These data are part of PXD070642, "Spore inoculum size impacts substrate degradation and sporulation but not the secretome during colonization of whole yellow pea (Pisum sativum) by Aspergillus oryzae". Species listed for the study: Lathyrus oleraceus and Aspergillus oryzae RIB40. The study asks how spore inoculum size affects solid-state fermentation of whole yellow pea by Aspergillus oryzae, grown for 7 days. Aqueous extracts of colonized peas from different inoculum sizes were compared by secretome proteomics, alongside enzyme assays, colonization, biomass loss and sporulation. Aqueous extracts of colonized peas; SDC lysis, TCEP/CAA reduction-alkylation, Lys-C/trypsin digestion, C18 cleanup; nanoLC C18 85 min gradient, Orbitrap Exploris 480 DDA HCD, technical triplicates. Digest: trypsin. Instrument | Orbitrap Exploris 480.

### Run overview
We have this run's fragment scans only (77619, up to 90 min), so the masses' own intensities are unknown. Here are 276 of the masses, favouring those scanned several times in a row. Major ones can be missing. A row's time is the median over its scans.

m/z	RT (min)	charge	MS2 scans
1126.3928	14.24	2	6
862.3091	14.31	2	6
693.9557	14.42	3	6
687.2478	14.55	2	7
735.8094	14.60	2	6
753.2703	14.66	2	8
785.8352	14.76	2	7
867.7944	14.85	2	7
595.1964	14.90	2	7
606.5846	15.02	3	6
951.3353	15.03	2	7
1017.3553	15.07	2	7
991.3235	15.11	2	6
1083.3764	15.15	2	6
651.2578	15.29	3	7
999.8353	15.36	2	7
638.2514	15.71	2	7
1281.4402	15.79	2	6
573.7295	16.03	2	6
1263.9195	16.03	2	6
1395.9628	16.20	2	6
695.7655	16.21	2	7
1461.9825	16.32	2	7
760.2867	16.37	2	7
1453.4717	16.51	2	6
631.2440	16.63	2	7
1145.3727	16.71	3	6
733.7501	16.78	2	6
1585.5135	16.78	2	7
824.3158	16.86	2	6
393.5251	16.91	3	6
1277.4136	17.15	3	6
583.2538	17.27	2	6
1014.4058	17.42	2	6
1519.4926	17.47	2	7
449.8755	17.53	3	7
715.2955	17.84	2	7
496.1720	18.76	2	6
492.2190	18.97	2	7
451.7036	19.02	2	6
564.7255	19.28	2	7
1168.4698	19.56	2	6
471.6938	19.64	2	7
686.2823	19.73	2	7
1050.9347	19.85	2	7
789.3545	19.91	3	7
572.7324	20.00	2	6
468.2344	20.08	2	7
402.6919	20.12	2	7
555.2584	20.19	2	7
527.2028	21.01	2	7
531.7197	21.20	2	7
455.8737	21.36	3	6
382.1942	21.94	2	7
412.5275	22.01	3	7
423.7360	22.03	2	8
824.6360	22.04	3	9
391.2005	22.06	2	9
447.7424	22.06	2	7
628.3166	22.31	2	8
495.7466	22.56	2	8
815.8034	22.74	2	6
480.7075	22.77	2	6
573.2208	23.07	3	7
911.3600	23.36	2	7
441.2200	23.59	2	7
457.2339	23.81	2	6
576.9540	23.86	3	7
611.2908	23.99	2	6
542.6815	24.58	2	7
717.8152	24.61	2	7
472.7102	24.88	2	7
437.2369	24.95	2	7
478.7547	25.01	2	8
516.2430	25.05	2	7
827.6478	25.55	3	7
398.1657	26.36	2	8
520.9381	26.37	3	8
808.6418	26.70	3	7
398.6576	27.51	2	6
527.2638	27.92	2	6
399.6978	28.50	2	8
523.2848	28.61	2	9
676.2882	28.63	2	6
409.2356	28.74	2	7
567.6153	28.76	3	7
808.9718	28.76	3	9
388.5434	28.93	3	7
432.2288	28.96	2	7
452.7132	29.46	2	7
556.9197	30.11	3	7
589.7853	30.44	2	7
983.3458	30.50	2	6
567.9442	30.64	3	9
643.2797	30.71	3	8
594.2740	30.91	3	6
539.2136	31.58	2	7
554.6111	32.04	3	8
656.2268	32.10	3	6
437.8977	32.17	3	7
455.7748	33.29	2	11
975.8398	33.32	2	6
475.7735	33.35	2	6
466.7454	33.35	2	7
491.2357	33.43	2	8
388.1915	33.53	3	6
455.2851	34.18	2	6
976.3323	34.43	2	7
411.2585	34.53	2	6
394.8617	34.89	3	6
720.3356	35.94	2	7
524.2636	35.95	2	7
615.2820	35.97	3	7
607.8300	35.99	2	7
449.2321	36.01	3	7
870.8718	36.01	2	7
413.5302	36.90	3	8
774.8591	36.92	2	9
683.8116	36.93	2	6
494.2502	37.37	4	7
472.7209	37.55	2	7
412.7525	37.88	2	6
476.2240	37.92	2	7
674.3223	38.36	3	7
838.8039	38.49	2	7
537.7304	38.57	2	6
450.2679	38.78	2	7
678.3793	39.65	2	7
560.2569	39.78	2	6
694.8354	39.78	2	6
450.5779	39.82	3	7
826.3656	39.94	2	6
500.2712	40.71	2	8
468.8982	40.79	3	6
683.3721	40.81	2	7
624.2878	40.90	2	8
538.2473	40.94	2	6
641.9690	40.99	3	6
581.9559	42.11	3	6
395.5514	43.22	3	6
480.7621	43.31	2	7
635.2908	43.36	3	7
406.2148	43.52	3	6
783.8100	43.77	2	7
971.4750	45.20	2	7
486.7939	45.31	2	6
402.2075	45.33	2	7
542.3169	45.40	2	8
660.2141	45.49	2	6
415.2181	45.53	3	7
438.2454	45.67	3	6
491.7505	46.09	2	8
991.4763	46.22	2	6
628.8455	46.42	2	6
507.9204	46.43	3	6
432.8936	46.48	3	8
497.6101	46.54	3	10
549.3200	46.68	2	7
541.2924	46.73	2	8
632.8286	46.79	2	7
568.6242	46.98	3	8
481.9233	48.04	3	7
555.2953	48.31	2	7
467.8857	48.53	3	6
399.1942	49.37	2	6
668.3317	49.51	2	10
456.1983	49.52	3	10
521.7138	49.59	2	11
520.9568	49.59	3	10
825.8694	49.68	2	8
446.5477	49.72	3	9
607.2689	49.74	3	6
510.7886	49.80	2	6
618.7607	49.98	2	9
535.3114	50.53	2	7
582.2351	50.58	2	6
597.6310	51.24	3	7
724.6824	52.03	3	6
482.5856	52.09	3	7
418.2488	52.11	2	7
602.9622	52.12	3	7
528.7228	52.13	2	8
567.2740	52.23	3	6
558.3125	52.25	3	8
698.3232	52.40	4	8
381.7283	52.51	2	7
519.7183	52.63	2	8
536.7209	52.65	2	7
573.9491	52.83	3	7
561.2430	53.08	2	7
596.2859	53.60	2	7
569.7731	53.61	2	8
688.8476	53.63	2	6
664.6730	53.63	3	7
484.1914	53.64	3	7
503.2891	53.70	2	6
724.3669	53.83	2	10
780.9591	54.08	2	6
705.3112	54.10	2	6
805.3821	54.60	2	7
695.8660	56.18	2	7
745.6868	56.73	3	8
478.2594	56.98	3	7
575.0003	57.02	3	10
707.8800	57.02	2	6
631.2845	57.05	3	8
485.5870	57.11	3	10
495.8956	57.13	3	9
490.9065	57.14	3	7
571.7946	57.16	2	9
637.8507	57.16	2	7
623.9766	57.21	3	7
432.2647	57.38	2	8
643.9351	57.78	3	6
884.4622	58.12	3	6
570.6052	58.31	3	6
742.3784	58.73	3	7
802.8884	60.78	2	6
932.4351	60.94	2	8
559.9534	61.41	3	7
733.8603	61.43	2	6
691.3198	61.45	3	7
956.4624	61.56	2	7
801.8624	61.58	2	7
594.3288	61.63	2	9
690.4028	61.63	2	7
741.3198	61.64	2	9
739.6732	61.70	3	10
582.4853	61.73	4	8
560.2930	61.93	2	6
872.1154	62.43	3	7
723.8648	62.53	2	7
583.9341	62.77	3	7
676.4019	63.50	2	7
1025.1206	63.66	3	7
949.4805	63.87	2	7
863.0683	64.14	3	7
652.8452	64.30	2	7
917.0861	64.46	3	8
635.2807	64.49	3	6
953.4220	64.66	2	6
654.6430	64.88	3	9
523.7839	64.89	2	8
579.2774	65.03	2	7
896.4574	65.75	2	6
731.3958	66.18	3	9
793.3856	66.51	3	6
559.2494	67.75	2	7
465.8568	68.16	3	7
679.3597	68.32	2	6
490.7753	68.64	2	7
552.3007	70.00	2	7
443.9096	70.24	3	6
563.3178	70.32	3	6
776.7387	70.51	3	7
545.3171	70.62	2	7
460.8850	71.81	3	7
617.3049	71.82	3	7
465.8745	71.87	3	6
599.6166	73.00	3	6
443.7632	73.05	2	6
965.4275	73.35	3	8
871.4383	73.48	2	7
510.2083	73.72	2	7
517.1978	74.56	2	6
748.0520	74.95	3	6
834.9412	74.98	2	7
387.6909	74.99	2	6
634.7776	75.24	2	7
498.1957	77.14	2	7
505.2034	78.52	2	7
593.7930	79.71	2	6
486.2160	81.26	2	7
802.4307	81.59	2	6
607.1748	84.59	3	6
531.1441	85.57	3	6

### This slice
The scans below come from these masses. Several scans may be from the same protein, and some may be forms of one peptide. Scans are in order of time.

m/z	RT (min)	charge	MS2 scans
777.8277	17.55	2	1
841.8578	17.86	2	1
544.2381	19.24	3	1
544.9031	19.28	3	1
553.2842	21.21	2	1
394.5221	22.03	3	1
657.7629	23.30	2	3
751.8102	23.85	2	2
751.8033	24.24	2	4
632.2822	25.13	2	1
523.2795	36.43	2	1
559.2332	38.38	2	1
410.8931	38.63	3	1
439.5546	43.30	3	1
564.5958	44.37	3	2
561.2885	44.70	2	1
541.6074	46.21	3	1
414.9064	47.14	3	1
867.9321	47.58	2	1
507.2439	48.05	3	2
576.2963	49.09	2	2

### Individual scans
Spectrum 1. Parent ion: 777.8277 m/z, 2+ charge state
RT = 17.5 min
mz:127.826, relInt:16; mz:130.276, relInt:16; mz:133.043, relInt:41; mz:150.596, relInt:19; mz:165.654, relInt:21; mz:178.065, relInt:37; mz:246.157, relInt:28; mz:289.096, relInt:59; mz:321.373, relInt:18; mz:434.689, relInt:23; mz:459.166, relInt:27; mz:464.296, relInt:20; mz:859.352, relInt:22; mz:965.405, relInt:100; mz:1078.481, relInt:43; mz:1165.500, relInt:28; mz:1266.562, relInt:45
Top candidate: C[+57.0215]QTSIGC[+57.0215]C[+57.0215]QQNAK, probability 90%
Source protein: DNA, SC012 (AO090012000143, Q2UDK2)
Fragment assignments:
133.04  a1
289.10  b2
459.17  b4-18
965.41  y8
1078.48  y9
1165.50  y10
1266.56  y11

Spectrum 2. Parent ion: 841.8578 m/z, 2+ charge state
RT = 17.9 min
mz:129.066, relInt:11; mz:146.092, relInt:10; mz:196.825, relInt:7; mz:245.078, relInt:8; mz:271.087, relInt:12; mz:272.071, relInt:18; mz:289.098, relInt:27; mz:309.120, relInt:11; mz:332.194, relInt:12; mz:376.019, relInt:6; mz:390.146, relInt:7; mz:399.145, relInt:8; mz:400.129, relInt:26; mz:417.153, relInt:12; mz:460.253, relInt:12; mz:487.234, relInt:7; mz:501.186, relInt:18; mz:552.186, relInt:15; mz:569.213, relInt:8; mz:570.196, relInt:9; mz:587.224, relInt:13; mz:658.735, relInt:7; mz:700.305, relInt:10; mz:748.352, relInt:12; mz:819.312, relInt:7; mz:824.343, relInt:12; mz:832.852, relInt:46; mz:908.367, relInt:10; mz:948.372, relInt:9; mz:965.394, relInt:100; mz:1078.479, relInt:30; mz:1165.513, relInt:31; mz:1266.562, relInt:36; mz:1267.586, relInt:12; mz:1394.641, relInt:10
Relative to scan 1, this peptide measures about 128.06 Da heavier. The peaks in common include scan 1's y8, y9, y10 and y11. Shifted by that mass: scan 1's b2 to 417.15 (b3 here).
Top candidate: QC[+57.0215]QTSIGC[+57.0215]C[+57.0215]QQNAK, probability 99%
Source protein: DNA, SC012 (AO090012000143, Q2UDK2)
Fragment assignments:
271.09  b2-18
272.07  b2-17
289.10  b2
332.19  y3
390.15  C[+57.0215]QT internal
399.15  b3-18
400.13  b3-17
417.15  b3
460.25  y4
587.22  b5-18
700.31  b6-18
748.35  y6
832.85  precursor-18(2+)
908.37  y7
948.37  y8-17
965.39  y8
1078.48  y9
1165.51  y10
1266.56  y11

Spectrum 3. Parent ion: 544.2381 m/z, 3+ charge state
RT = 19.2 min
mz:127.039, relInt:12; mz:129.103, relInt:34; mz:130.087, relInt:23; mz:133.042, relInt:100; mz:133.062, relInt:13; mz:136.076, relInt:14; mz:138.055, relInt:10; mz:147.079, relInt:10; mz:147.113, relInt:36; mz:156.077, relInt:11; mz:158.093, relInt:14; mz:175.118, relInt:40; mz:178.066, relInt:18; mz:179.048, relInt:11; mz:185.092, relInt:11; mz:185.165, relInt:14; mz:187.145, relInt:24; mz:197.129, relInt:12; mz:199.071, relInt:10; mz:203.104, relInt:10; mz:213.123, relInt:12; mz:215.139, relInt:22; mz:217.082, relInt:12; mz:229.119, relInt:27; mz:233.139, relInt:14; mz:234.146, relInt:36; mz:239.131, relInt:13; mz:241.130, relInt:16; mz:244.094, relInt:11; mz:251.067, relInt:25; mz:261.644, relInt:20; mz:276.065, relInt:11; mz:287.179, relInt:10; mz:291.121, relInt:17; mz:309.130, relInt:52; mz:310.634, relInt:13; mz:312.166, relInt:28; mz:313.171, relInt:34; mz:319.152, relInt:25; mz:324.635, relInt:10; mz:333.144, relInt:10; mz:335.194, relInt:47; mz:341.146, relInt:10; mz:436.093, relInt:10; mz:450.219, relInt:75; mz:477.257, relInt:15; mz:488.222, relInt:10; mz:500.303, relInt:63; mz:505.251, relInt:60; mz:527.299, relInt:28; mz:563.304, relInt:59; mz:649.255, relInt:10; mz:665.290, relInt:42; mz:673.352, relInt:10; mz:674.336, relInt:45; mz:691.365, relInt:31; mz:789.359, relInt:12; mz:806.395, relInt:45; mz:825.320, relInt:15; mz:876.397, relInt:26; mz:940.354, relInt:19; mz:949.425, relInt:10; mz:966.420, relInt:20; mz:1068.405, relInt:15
Top candidate: GNHPVC[+57.0215]C[+57.0215]DQIDTSK, probability 99%
Source protein: DNA, SC012 (AO090012000143, Q2UDK2)
Fragment assignments:
129.10  y1-18
130.09  y1-17
133.04  imm(C(cam))
147.11  y1
197.13  PV internal
199.07  DT-18 internal
217.08  DT internal
229.12  ID internal
234.15  y2
244.09  DQ internal
276.07  C[+57.0215]D internal
291.12  b3-18
309.13  b3
324.64  b6-17(2+)
333.14  b6(2+)
335.19  y3
450.22  y4
477.26  a5
488.22  b5-17
505.25  b5
563.30  y5
665.29  b6
673.35  y6-18
674.34  y6-17
691.37  y6
789.36  y7-17
806.40  y7
825.32  b7
940.35  b8
966.42  y8
1068.41  b9

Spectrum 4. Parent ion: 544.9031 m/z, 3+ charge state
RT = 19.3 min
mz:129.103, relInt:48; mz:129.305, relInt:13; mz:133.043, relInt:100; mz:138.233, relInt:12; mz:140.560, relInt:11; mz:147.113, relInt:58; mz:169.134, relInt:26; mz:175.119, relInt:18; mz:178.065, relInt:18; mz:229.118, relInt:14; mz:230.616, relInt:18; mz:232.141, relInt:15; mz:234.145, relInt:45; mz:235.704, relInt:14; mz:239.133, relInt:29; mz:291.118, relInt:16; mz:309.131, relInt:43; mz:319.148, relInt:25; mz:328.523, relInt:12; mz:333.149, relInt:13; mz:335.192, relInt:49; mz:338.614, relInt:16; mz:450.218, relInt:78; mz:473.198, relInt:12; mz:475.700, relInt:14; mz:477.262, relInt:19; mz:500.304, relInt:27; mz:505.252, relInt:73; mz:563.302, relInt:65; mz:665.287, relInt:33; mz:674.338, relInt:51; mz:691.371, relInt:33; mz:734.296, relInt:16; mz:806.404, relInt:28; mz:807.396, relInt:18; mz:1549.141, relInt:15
Top candidate: GNHPVC[+57.0215]C[+57.0215]DQIDTSK via the M+2 peak, probability 99%
Source protein: DNA, SC012 (AO090012000143, Q2UDK2)
Fragment assignments:
129.10  y1-18
133.04  imm(C(cam))
147.11  y1
229.12  ID internal
234.15  y2
291.12  b3-18
309.13  b3
333.15  b6(2+)
335.19  y3
450.22  y4
505.25  b5
563.30  y5
665.29  b6
674.34  y6-17
691.37  y6
734.30  b13-17(2+)
806.40  y7

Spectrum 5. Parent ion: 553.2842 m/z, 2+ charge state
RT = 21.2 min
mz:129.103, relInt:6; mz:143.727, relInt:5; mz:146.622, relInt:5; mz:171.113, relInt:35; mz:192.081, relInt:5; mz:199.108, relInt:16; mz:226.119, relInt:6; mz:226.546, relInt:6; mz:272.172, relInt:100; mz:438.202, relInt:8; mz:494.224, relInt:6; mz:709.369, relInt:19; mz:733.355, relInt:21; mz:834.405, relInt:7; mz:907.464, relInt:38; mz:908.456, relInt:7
Top candidate: TPPTPQPDPR, probability 65%
Source protein: DNA, SC113 (AO090120000436, Q2U601), if the peptide is right
Fragment assignments:
171.11  a2
199.11  b2
226.12  PQ internal
272.17  y2
438.20  PQPD internal
709.37  y6
834.41  b8
907.46  y8

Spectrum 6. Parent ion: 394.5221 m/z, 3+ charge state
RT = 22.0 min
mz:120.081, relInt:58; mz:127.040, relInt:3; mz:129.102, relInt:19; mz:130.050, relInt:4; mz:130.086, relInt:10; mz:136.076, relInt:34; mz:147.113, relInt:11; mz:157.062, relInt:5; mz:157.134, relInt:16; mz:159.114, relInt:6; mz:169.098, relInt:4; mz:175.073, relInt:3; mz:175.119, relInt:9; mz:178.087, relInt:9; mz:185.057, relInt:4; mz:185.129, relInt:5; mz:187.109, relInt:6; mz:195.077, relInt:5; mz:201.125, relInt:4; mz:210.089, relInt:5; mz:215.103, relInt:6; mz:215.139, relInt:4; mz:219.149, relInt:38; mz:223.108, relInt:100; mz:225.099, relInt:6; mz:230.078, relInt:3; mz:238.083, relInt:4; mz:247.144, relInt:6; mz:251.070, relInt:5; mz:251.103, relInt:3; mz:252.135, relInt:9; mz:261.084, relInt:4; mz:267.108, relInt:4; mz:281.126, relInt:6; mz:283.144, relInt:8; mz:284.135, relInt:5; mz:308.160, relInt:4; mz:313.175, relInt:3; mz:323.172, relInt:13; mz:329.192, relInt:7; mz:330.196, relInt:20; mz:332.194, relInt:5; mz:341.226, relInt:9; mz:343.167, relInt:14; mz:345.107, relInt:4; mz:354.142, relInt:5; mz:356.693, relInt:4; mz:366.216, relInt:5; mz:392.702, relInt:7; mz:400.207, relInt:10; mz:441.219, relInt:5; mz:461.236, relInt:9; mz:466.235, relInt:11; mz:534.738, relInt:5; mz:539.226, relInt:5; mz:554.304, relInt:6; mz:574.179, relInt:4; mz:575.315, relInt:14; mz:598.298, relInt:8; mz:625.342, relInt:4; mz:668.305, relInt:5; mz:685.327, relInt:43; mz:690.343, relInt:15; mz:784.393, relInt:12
Top candidate: SYFVSHEGQK, probability 99%
Source protein: DNA, SC010 (AO090010000552, Q2TWH7)
Fragment assignments:
120.08  imm(F)
129.10  y1-18
130.09  y1-17
136.08  imm(Y)
147.11  y1
159.11  VS-28 internal
169.10  VS-18 internal
187.11  VS internal
219.15  FV-28 internal
223.11  a2
225.10  SH internal
247.14  FV internal
251.10  b2
267.11  HE internal
332.19  y3
343.17  y6(2+)
354.14  SHE internal
392.70  y7(2+)
461.24  y4
466.24  y8(2+)
598.30  y5
668.31  y6-17
685.33  y6
784.39  y7

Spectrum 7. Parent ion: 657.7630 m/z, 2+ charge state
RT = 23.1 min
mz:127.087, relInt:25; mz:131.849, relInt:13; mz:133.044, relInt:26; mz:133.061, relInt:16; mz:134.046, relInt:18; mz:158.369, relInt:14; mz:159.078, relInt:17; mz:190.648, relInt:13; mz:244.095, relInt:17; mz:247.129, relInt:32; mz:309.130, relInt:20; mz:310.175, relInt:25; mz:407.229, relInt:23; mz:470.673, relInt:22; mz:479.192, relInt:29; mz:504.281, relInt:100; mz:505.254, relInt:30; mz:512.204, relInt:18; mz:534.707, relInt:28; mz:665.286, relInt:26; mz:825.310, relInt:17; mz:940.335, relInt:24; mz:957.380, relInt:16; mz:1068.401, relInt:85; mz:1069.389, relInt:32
Relative to scan 3, this peptide measures about 316.18 Da lighter. The peaks in common include that scan's b3, b5, b6, b7, b8 and b9. Moved by the same mass: that scan's y5 to 247.13 (y2 here).
Top candidate: GNHPVC[+57.0215]C[+57.0215]DQID, probability 99%
Source protein: DNA, SC012 (AO090012000143, Q2UDK2)
Fragment assignments:
133.04  imm(C(cam))
134.05  y1
244.10  DQ internal
247.13  y2
309.13  b3
470.67  b8(2+)
505.25  b5
534.71  b9(2+)
665.29  b6
825.31  b7
940.34  b8
1068.40  b9

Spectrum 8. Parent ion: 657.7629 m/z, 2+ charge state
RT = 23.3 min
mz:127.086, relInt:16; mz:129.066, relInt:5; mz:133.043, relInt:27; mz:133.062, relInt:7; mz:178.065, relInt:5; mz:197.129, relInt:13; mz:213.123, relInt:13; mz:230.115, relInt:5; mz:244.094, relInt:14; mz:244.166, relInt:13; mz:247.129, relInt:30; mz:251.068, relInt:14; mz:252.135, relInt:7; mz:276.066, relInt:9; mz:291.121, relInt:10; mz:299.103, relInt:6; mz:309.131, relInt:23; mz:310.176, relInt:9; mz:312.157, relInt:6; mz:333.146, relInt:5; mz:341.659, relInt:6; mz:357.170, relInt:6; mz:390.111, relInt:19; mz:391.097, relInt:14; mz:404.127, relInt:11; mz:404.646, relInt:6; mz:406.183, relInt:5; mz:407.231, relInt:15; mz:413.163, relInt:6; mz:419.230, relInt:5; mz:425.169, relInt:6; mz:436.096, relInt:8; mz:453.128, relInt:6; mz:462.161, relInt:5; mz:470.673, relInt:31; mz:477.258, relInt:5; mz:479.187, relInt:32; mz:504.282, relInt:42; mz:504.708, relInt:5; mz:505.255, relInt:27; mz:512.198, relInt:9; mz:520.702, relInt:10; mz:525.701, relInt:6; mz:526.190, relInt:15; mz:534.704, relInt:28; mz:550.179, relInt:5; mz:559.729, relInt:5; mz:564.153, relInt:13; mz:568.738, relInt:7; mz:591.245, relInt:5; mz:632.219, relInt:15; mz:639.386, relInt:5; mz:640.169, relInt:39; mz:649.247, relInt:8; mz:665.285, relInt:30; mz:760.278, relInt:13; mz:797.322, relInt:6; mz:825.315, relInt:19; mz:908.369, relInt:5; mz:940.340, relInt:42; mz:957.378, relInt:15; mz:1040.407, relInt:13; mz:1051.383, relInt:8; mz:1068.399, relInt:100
The same precursor as scan 7 and at about the same time. Shared peaks include that scan's b5, b6, b7, b8, b8(2+), b9, b9(2+) and y2.
Top candidate: GNHPVC[+57.0215]C[+57.0215]DQID, probability 99%
Source protein: DNA, SC012 (AO090012000143, Q2UDK2)
Fragment assignments:
133.04  imm(C(cam))
197.13  PV internal
244.09  DQ internal
247.13  y2
276.07  C[+57.0215]D internal
291.12  b3-18
309.13  b3
333.15  b6(2+)
404.65  b7-17(2+)
406.18  b4
413.16  b7(2+)
436.10  C[+57.0215]C[+57.0215]D internal
462.16  b8-17(2+)
470.67  b8(2+)
477.26  a5
505.26  b5
525.70  b9-18(2+)
526.19  b9-17(2+)
534.70  b9(2+)
564.15  C[+57.0215]C[+57.0215]DQ internal
591.25  b10(2+)
632.22  PVC[+57.0215]C[+57.0215]D internal
649.25  precursor-17(2+)
665.29  b6
760.28  PVC[+57.0215]C[+57.0215]DQ internal
797.32  a7
825.32  b7
940.34  b8
1040.41  a9
1051.38  b9-17
1068.40  b9

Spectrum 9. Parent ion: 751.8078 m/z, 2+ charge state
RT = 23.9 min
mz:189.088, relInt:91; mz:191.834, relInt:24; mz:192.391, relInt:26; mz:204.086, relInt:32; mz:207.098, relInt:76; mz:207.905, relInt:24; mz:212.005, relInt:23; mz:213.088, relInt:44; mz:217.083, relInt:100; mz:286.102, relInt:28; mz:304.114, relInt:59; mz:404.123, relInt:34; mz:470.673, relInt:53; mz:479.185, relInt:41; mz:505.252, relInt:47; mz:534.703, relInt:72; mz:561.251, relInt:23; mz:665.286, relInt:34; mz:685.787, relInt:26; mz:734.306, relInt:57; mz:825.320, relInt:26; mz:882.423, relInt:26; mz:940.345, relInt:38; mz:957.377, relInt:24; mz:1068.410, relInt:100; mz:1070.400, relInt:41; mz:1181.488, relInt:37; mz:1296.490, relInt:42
Against scan 3, the neutral mass is about 128.09 Da lighter. Recurring here: that scan's b5, b6, b7, b8 and b9. Shifted by that mass: that scan's y3 to 207.10 (y2 here).
Top candidate: GNHPVC[+57.0215]C[+57.0215]DQIDTS, probability 90%
Source protein: DNA, SC012 (AO090012000143, Q2UDK2)
Fragment assignments:
189.09  y2-18
207.10  y2
217.08  DT internal
304.11  y3-18
404.12  C[+57.0215]DQ internal
470.67  b8(2+)
505.25  b5
534.70  b9(2+)
665.29  b6
825.32  b7
940.35  b8
1068.41  b9
1181.49  b10
1296.49  b11

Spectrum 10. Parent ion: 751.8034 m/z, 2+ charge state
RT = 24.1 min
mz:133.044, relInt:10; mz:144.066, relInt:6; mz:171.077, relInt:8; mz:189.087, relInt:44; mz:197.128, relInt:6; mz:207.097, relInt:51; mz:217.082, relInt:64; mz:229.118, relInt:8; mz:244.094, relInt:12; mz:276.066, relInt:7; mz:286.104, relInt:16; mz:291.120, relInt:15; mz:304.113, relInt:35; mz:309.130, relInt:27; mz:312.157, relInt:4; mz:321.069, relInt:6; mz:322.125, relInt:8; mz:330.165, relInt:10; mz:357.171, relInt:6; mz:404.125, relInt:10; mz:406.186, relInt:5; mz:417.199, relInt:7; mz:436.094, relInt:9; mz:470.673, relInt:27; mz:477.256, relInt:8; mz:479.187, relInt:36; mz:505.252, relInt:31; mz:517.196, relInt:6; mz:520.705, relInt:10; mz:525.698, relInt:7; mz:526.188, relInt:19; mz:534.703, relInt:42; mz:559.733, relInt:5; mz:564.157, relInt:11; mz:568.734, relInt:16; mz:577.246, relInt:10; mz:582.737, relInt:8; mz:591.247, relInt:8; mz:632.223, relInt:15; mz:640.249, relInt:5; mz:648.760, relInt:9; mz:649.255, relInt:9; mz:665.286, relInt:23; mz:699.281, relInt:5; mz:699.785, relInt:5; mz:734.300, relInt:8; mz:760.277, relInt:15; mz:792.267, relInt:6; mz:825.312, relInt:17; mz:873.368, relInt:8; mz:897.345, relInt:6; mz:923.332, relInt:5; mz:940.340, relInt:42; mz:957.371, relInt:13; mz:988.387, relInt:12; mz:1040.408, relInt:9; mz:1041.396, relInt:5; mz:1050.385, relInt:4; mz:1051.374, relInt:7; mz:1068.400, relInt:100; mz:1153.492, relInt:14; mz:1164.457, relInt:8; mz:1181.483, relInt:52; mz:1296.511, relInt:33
Same precursor as scan 9 and at about the same time. The peaks in common include that scan's b7, b8, b8(2+), b9, b9(2+), b10, b11 and y2.
Top candidate: GNHPVC[+57.0215]C[+57.0215]DQIDTS, probability 99%
Source protein: DNA, SC012 (AO090012000143, Q2UDK2)
Fragment assignments:
133.04  imm(C(cam))
189.09  y2-18
197.13  PV internal
207.10  y2
217.08  DT internal
229.12  ID internal
244.09  DQ internal
276.07  C[+57.0215]D internal
291.12  b3-18
304.11  y3-18
309.13  b3
312.16  IDT-18 internal
321.07  C[+57.0215]C[+57.0215] internal
322.13  y3
330.17  IDT internal
404.13  C[+57.0215]DQ internal
406.19  b4
417.20  y4-18
436.09  C[+57.0215]C[+57.0215]D internal
470.67  b8(2+)
477.26  a5
505.25  b5
525.70  b9-18(2+)
526.19  b9-17(2+)
534.70  b9(2+)
564.16  C[+57.0215]C[+57.0215]DQ internal
582.74  b10-17(2+)
591.25  b10(2+)
640.25  b11-17(2+)
648.76  b11(2+)
665.29  b6
699.28  b12(2+)
699.79  b12(2+)+i
760.28  PVC[+57.0215]C[+57.0215]DQ internal
825.31  b7
940.34  b8
1040.41  a9
1050.39  b9-18
1051.37  b9-17
1068.40  b9
1153.49  a10
1164.46  b10-17
1181.48  b10
1296.51  b11

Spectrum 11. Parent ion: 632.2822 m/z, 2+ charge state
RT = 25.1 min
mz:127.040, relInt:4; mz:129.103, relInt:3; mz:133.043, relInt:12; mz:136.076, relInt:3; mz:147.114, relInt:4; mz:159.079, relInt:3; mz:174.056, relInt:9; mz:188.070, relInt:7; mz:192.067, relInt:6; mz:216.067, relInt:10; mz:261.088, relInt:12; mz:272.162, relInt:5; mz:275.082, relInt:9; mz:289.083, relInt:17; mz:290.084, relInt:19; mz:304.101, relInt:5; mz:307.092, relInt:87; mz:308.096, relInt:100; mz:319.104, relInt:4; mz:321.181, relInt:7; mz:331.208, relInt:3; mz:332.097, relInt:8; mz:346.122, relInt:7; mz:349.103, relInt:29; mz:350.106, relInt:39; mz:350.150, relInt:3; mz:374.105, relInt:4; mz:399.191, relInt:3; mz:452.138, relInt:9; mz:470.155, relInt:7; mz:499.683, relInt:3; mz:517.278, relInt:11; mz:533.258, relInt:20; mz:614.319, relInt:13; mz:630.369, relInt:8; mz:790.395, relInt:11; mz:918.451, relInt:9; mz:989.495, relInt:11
Top candidate: C[+57.0215]NAQC[+57.0215]IGEGVR, probability 99%
Source protein: DNA, SC113 (AO090120000056, Q2U6X4)
Fragment assignments:
133.04  a1
275.08  b2
331.21  y3
346.12  b3
517.28  y5
630.37  y6
790.40  y7
918.45  y8
989.50  y9

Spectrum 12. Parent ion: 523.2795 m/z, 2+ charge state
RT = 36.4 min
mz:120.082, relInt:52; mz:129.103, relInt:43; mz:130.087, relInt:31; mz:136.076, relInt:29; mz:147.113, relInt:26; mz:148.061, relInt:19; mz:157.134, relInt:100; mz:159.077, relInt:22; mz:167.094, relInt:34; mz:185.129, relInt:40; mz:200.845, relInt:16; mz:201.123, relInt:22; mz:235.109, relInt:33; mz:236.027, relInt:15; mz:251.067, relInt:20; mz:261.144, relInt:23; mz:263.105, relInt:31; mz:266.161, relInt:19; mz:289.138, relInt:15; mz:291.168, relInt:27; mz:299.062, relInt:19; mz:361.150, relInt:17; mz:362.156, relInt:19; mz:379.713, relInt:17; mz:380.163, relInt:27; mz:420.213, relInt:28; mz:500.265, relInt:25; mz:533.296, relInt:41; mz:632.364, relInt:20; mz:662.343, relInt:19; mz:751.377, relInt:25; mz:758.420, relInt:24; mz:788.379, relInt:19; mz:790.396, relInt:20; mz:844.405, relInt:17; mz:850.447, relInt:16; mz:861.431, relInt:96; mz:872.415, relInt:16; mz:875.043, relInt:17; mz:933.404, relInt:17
Top candidate: ALNDVIESGK, probability 99%
Source protein: DNA, SC003 (AO090003001095, Q2UJS5)
Fragment assignments:
129.10  y1-18
130.09  y1-17
147.11  y1
157.13  a2
185.13  b2
291.17  y3
420.21  y4
533.30  y5
632.36  y6
844.41  y8-17
861.43  y8

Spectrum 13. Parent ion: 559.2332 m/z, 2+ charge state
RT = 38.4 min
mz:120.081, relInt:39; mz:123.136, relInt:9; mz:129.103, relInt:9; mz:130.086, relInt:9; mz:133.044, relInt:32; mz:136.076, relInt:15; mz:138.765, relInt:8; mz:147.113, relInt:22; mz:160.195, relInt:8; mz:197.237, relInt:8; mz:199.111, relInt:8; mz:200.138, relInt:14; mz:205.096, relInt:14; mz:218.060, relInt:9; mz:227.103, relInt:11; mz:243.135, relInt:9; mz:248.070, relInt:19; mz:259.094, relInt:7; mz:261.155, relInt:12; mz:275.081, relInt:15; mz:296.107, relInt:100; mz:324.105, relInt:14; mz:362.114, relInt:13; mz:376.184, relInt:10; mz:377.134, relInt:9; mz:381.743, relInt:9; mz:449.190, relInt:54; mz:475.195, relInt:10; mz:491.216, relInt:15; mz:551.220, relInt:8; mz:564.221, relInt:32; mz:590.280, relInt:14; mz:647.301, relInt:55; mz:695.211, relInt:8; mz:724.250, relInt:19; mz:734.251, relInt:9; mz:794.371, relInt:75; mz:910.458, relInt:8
Top candidate: C[+57.0215]YFGVDDGGK, probability 99%
Source protein: DNA, SC003 (AO090003001095, Q2UJS5)
Fragment assignments:
120.08  imm(F)
129.10  y1-18
130.09  y1-17
133.04  a1
136.08  imm(Y)
147.11  y1
205.10  FG internal
261.16  y3
296.11  a2
324.11  b2
376.18  y4
491.22  y5
590.28  y6
647.30  y7
794.37  y8

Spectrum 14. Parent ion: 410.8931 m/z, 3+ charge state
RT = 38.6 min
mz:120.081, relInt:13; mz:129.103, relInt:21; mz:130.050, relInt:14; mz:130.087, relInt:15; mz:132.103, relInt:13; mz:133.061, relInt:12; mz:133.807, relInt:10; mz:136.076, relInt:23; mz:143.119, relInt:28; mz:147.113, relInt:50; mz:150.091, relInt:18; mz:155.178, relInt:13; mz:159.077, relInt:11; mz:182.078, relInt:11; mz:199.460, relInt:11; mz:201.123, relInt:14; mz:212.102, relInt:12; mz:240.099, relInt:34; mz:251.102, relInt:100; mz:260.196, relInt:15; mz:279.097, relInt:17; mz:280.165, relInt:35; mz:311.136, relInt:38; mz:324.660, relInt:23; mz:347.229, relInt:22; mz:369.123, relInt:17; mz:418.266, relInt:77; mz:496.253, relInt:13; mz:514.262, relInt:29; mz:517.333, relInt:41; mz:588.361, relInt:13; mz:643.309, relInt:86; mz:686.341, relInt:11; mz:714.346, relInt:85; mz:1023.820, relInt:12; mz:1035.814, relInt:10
Top candidate: ERIDEAVASIK, probability 99%
Source protein: DNA, SC003 (AO090003001095, Q2UJS5)
Fragment assignments:
129.10  y1-18
130.09  y1-17
147.11  y1
159.08  AS internal
201.12  y4-17(2+)
260.20  y2
347.23  y3
418.27  y4
496.25  b4-18
514.26  b4
517.33  y5
588.36  y6
643.31  b5
714.35  b6

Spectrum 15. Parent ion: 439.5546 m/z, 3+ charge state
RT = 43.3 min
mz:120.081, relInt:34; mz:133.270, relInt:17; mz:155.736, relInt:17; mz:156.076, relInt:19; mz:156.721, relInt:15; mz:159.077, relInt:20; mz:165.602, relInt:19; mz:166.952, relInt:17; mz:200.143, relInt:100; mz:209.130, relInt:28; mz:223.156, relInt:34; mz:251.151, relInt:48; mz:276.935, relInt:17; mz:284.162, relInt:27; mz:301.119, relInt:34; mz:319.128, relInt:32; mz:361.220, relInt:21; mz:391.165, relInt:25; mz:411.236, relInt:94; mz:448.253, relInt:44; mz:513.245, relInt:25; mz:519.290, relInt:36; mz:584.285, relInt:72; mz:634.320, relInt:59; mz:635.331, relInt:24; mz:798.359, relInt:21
Top candidate: HIFDAVDASVSR, probability 90%
Source protein: DNA, SC003 (AO090003001095, Q2UJS5)
Fragment assignments:
120.08  imm(F)
159.08  AS internal
223.16  a2
251.15  b2
361.22  y3
448.25  y4
513.25  b4
519.29  y5
584.29  b5
634.32  y6

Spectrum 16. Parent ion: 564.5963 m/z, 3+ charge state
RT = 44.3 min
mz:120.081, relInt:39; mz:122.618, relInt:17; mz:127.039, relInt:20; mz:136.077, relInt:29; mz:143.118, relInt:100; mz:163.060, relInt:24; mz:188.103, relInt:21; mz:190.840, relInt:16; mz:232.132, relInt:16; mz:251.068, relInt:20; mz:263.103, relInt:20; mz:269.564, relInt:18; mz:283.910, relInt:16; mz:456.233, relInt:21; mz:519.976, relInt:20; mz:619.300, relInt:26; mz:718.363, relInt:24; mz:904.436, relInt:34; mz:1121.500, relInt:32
Top candidate: GINTWDTADVYSHGR, probability 90%
Source protein: DNA, SC003 (AO090003001095, Q2UJS5)
Fragment assignments:
136.08  imm(Y)
143.12  a2
456.23  y4
619.30  y5
718.36  y6
904.44  y8

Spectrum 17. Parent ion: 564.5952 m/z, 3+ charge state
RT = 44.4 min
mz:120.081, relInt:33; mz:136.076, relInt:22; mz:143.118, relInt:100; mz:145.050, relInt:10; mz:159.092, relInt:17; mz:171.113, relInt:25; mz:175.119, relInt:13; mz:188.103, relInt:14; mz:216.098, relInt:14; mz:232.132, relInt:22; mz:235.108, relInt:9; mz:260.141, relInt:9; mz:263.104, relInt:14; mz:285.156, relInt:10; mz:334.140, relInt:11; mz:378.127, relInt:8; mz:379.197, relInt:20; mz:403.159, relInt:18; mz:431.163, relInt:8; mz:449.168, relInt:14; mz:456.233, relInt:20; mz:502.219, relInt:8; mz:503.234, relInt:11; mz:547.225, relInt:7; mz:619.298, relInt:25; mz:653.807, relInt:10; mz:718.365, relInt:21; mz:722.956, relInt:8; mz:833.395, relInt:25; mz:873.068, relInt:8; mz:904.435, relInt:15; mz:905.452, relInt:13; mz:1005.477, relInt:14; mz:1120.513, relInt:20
The same precursor as scan 16 and at about the same time. Shared peaks include scan 16's y4, y5, y6 and y8.
Top candidate: GINTWDTADVYSHGR, probability 99%
Source protein: DNA, SC003 (AO090003001095, Q2UJS5)
Fragment assignments:
136.08  imm(Y)
143.12  a2
159.09  imm(W)
171.11  b2
175.12  y1
188.10  NT-28 internal
216.10  NT internal
285.16  b3
456.23  y4
503.23  y9(2+)
619.30  y5
653.81  y11(2+)
718.37  y6
833.40  y7
904.44  y8
1005.48  y9
1120.51  y10

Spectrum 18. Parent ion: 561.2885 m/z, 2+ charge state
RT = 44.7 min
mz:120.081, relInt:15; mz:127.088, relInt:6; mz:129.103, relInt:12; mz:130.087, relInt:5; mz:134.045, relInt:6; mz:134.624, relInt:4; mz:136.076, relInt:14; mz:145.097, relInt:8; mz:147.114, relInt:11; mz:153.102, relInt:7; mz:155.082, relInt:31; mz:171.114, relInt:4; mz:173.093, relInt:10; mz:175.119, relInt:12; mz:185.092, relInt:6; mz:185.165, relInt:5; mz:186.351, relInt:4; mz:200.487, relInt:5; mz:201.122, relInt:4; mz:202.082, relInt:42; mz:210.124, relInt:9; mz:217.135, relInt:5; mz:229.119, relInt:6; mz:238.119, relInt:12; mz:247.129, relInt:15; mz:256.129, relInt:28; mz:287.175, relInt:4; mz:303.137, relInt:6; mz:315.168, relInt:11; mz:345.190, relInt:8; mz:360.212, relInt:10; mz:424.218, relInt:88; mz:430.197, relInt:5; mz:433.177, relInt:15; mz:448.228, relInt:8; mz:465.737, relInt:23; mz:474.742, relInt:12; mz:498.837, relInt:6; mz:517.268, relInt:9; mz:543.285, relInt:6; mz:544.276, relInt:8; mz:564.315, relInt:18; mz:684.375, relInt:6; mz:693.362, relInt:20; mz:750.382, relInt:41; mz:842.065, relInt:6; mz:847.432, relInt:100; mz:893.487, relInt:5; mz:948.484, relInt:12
Top candidate: ATTPGEFLER via the M+1 peak, probability 99%
Source protein: DNA, SC010 (AO090010000552, Q2TWH7)
Fragment assignments:
120.08  imm(F)
145.10  a2
155.08  b2-18
173.09  b2
175.12  y1
256.13  b3-18
424.22  y7(2+)
465.74  y8-18(2+)
474.74  y8(2+)
544.28  PGEFL internal
564.32  y4
693.36  y5
750.38  y6
847.43  y7
948.48  y8

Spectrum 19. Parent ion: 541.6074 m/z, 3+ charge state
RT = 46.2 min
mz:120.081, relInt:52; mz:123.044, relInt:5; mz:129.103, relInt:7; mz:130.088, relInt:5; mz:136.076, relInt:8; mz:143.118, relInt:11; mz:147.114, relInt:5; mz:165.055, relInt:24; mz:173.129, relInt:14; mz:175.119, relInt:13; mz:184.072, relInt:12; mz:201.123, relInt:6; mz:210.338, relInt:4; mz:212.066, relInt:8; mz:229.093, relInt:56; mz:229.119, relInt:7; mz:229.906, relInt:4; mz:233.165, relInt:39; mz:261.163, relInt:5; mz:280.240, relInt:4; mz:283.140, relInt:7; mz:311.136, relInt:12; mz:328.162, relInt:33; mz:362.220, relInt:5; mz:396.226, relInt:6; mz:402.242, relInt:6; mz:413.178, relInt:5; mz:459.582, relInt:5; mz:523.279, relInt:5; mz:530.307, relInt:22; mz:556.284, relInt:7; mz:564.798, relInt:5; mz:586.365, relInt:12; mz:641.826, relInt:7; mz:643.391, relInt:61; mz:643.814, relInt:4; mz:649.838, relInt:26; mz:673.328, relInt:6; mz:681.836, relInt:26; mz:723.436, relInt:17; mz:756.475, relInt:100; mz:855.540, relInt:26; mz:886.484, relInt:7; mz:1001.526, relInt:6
Top candidate: FISM[+15.9949]QNYHNLLAR, probability 75%; or FISM[+15.9949]QNYHNLIAR, probability 10%
Source protein: DNA, SC003 (AO090003001095, Q2UJS5)
Fragment assignments (first sequence):
120.08  imm(F)
136.08  imm(Y)
175.12  y1
233.17  a2
261.16  b2
362.22  y6(2+)
556.28  y9-17(2+)
564.80  y9(2+)
586.37  y5
649.84  y11-64(2+)
673.33  y11-17(2+)
681.84  y11(2+)
723.44  y6
886.48  y7
Probably co-isolated: NNVIIQLNR (2+), giving b2 229.09, b3 328.16, y4 530.31, y5 643.39, y6 756.48, y7 855.54

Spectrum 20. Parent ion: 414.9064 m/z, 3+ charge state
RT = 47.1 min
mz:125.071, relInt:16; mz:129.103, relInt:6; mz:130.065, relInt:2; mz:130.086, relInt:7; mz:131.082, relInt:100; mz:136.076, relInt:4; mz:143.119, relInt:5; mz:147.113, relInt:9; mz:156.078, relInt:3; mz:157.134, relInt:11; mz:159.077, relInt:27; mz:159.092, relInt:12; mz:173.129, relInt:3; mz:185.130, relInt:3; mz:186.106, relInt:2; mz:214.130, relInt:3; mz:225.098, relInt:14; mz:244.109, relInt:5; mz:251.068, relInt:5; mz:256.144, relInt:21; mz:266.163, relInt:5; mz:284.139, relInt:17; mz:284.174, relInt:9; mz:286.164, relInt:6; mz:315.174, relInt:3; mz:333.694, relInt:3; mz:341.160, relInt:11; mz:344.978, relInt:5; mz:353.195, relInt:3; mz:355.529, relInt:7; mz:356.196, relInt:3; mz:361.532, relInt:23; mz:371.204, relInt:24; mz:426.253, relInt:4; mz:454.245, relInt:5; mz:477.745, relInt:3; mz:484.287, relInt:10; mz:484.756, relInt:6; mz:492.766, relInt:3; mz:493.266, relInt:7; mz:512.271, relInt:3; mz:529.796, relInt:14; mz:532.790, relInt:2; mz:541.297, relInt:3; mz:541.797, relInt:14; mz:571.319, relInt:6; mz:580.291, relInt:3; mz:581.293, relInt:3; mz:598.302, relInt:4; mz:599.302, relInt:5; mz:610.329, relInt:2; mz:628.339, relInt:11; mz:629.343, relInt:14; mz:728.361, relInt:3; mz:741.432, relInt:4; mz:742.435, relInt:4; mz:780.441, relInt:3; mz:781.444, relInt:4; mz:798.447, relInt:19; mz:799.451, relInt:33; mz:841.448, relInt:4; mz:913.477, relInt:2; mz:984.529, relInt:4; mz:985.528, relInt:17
Top candidate: not identified
Several fragments fit a peptide of similar m/z: SAPWGLGSISHK (3+), giving y1 147.11, b2 159.08, y2 284.17, y3 371.20, y4 484.29, y5 571.32, y6 628.34, y8 798.45, y9 984.53

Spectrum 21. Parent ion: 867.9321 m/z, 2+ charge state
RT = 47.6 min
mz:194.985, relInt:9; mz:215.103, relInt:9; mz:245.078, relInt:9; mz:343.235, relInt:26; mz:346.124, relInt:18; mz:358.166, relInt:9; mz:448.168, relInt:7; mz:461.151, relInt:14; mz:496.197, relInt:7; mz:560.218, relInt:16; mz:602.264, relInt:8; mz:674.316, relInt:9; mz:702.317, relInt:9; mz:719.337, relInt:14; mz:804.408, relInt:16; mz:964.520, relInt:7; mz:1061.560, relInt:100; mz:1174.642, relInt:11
Top candidate: VDTDEIPSGYNTVPVK via the M+1 peak, probability 90%
Source protein: DNA, SC010 (AO090010000552, Q2TWH7)
Fragment assignments:
215.10  b2
245.08  DE internal
343.24  y3
346.12  TDE internal
461.15  DTDE internal
560.22  b5
964.52  y9
1061.56  y10
1174.64  y11

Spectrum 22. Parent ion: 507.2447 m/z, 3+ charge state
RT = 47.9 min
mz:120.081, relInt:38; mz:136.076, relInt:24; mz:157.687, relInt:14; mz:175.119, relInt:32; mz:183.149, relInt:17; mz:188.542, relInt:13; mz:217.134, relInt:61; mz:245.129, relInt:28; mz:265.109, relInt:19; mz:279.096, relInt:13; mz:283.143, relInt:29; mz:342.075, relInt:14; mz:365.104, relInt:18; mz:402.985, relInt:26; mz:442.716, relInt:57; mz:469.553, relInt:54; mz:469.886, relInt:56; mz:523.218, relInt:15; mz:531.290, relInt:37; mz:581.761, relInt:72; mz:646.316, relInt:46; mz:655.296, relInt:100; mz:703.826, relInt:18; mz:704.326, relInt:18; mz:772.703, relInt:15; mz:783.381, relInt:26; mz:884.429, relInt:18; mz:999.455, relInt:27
Top candidate: LPFYDTHDLQDR, probability 99%
Source protein: DNA, SC010 (AO090010000552, Q2TWH7)
Fragment assignments:
120.08  imm(F)
136.08  imm(Y)
175.12  y1
183.15  a2
217.13  PF-28 internal
245.13  PF internal
279.10  YD internal
442.72  y7(2+)
469.55  y11(3+)
469.89  y11(3+)+i
523.22  PFYD internal
531.29  y4
581.76  y9(2+)
646.32  y5
655.30  y10(2+)
703.83  y11(2+)
704.33  y11(2+)+i
783.38  y6
884.43  y7
999.46  y8

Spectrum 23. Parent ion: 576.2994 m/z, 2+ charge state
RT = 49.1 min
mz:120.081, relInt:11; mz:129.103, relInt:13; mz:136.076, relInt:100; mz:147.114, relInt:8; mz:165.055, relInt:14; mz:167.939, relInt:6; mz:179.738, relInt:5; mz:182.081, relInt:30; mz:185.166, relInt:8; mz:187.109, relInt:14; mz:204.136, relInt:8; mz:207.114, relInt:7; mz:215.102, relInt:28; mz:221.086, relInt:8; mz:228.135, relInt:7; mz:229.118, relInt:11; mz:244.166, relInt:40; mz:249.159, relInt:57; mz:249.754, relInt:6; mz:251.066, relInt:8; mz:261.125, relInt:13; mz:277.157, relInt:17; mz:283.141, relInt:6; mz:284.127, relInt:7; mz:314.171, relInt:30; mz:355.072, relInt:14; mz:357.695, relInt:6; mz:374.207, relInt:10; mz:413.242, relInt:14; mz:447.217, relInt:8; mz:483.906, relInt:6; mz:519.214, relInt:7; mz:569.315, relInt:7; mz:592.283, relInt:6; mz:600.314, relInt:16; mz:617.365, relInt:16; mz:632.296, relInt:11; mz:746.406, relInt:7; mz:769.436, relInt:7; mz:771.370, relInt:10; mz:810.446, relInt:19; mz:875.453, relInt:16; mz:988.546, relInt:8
Top candidate: YLEEPYIPK, probability 99%
Source protein: DNA, SC003 (AO090003001095, Q2UJS5)
Fragment assignments:
129.10  y1-18
136.08  imm(Y)
147.11  y1
244.17  y2
249.16  a2
261.13  PY internal
277.16  b2
374.21  PYI internal
519.21  EEPY internal
617.37  y5
632.30  b5
746.41  y6
875.45  y7
988.55  y8

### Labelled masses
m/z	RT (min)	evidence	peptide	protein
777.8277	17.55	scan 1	C[+57.0215]QTSIGC[+57.0215]C[+57.0215]QQNAK	DNA, SC012 (Q2UDK2)
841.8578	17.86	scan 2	QC[+57.0215]QTSIGC[+57.0215]C[+57.0215]QQNAK	DNA, SC012 (Q2UDK2)
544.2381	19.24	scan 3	GNHPVC[+57.0215]C[+57.0215]DQIDTSK	DNA, SC012 (Q2UDK2)
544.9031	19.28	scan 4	GNHPVC[+57.0215]C[+57.0215]DQIDTSK via the M+2 peak	DNA, SC012 (Q2UDK2)
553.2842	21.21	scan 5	TPPTPQPDPR (uncertain)	DNA, SC113 (Q2U601), if the peptide is right
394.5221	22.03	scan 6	SYFVSHEGQK	DNA, SC010 (Q2TWH7)
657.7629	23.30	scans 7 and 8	GNHPVC[+57.0215]C[+57.0215]DQID	DNA, SC012 (Q2UDK2)
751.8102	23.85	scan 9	GNHPVC[+57.0215]C[+57.0215]DQIDTS	DNA, SC012 (Q2UDK2)
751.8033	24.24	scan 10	GNHPVC[+57.0215]C[+57.0215]DQIDTS	DNA, SC012 (Q2UDK2)
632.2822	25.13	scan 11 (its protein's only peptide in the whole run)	C[+57.0215]NAQC[+57.0215]IGEGVR	DNA, SC113 (Q2U6X4) (rests on one peptide)
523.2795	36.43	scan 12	ALNDVIESGK	DNA, SC003 (Q2UJS5)
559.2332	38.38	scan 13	C[+57.0215]YFGVDDGGK	DNA, SC003 (Q2UJS5)
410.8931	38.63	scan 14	ERIDEAVASIK	DNA, SC003 (Q2UJS5)
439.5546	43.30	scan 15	HIFDAVDASVSR	DNA, SC003 (Q2UJS5)
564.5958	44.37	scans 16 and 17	GINTWDTADVYSHGR	DNA, SC003 (Q2UJS5)
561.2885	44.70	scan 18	ATTPGEFLER via the M+1 peak	DNA, SC010 (Q2TWH7)
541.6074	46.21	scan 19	FISM[+15.9949]QNYHNLLAR (I or L uncertain)	DNA, SC003 (Q2UJS5)
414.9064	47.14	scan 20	unlabelled	-
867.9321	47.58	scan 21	VDTDEIPSGYNTVPVK via the M+1 peak	DNA, SC010 (Q2TWH7)
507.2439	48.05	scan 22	LPFYDTHDLQDR	DNA, SC010 (Q2TWH7)
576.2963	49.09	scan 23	YLEEPYIPK	DNA, SC003 (Q2UJS5)

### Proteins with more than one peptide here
- Scans 1, 2, 3, 4, 7, 8, 9 and 10: 5 peptides of DNA, SC012 (AO090012000143, Q2UDK2). These scans cover residues 54-67 and 109-122 of its 145 residues.
- Scans 6, 18, 21 and 22: 4 peptides of DNA, SC010 (AO090010000552, Q2TWH7). These scans cover residues 20-29, 49-60, 111-120 and 306-321 of its 422 residues.
- Scans 12, 13, 14, 15, 16, 17, 19 and 23: 7 peptides of DNA, SC003 (AO090003001095, Q2UJS5). These scans cover residues 54-68, 93-102, 126-137, 162-171, 200-212, 312-322 and 332-340 of its 347 residues.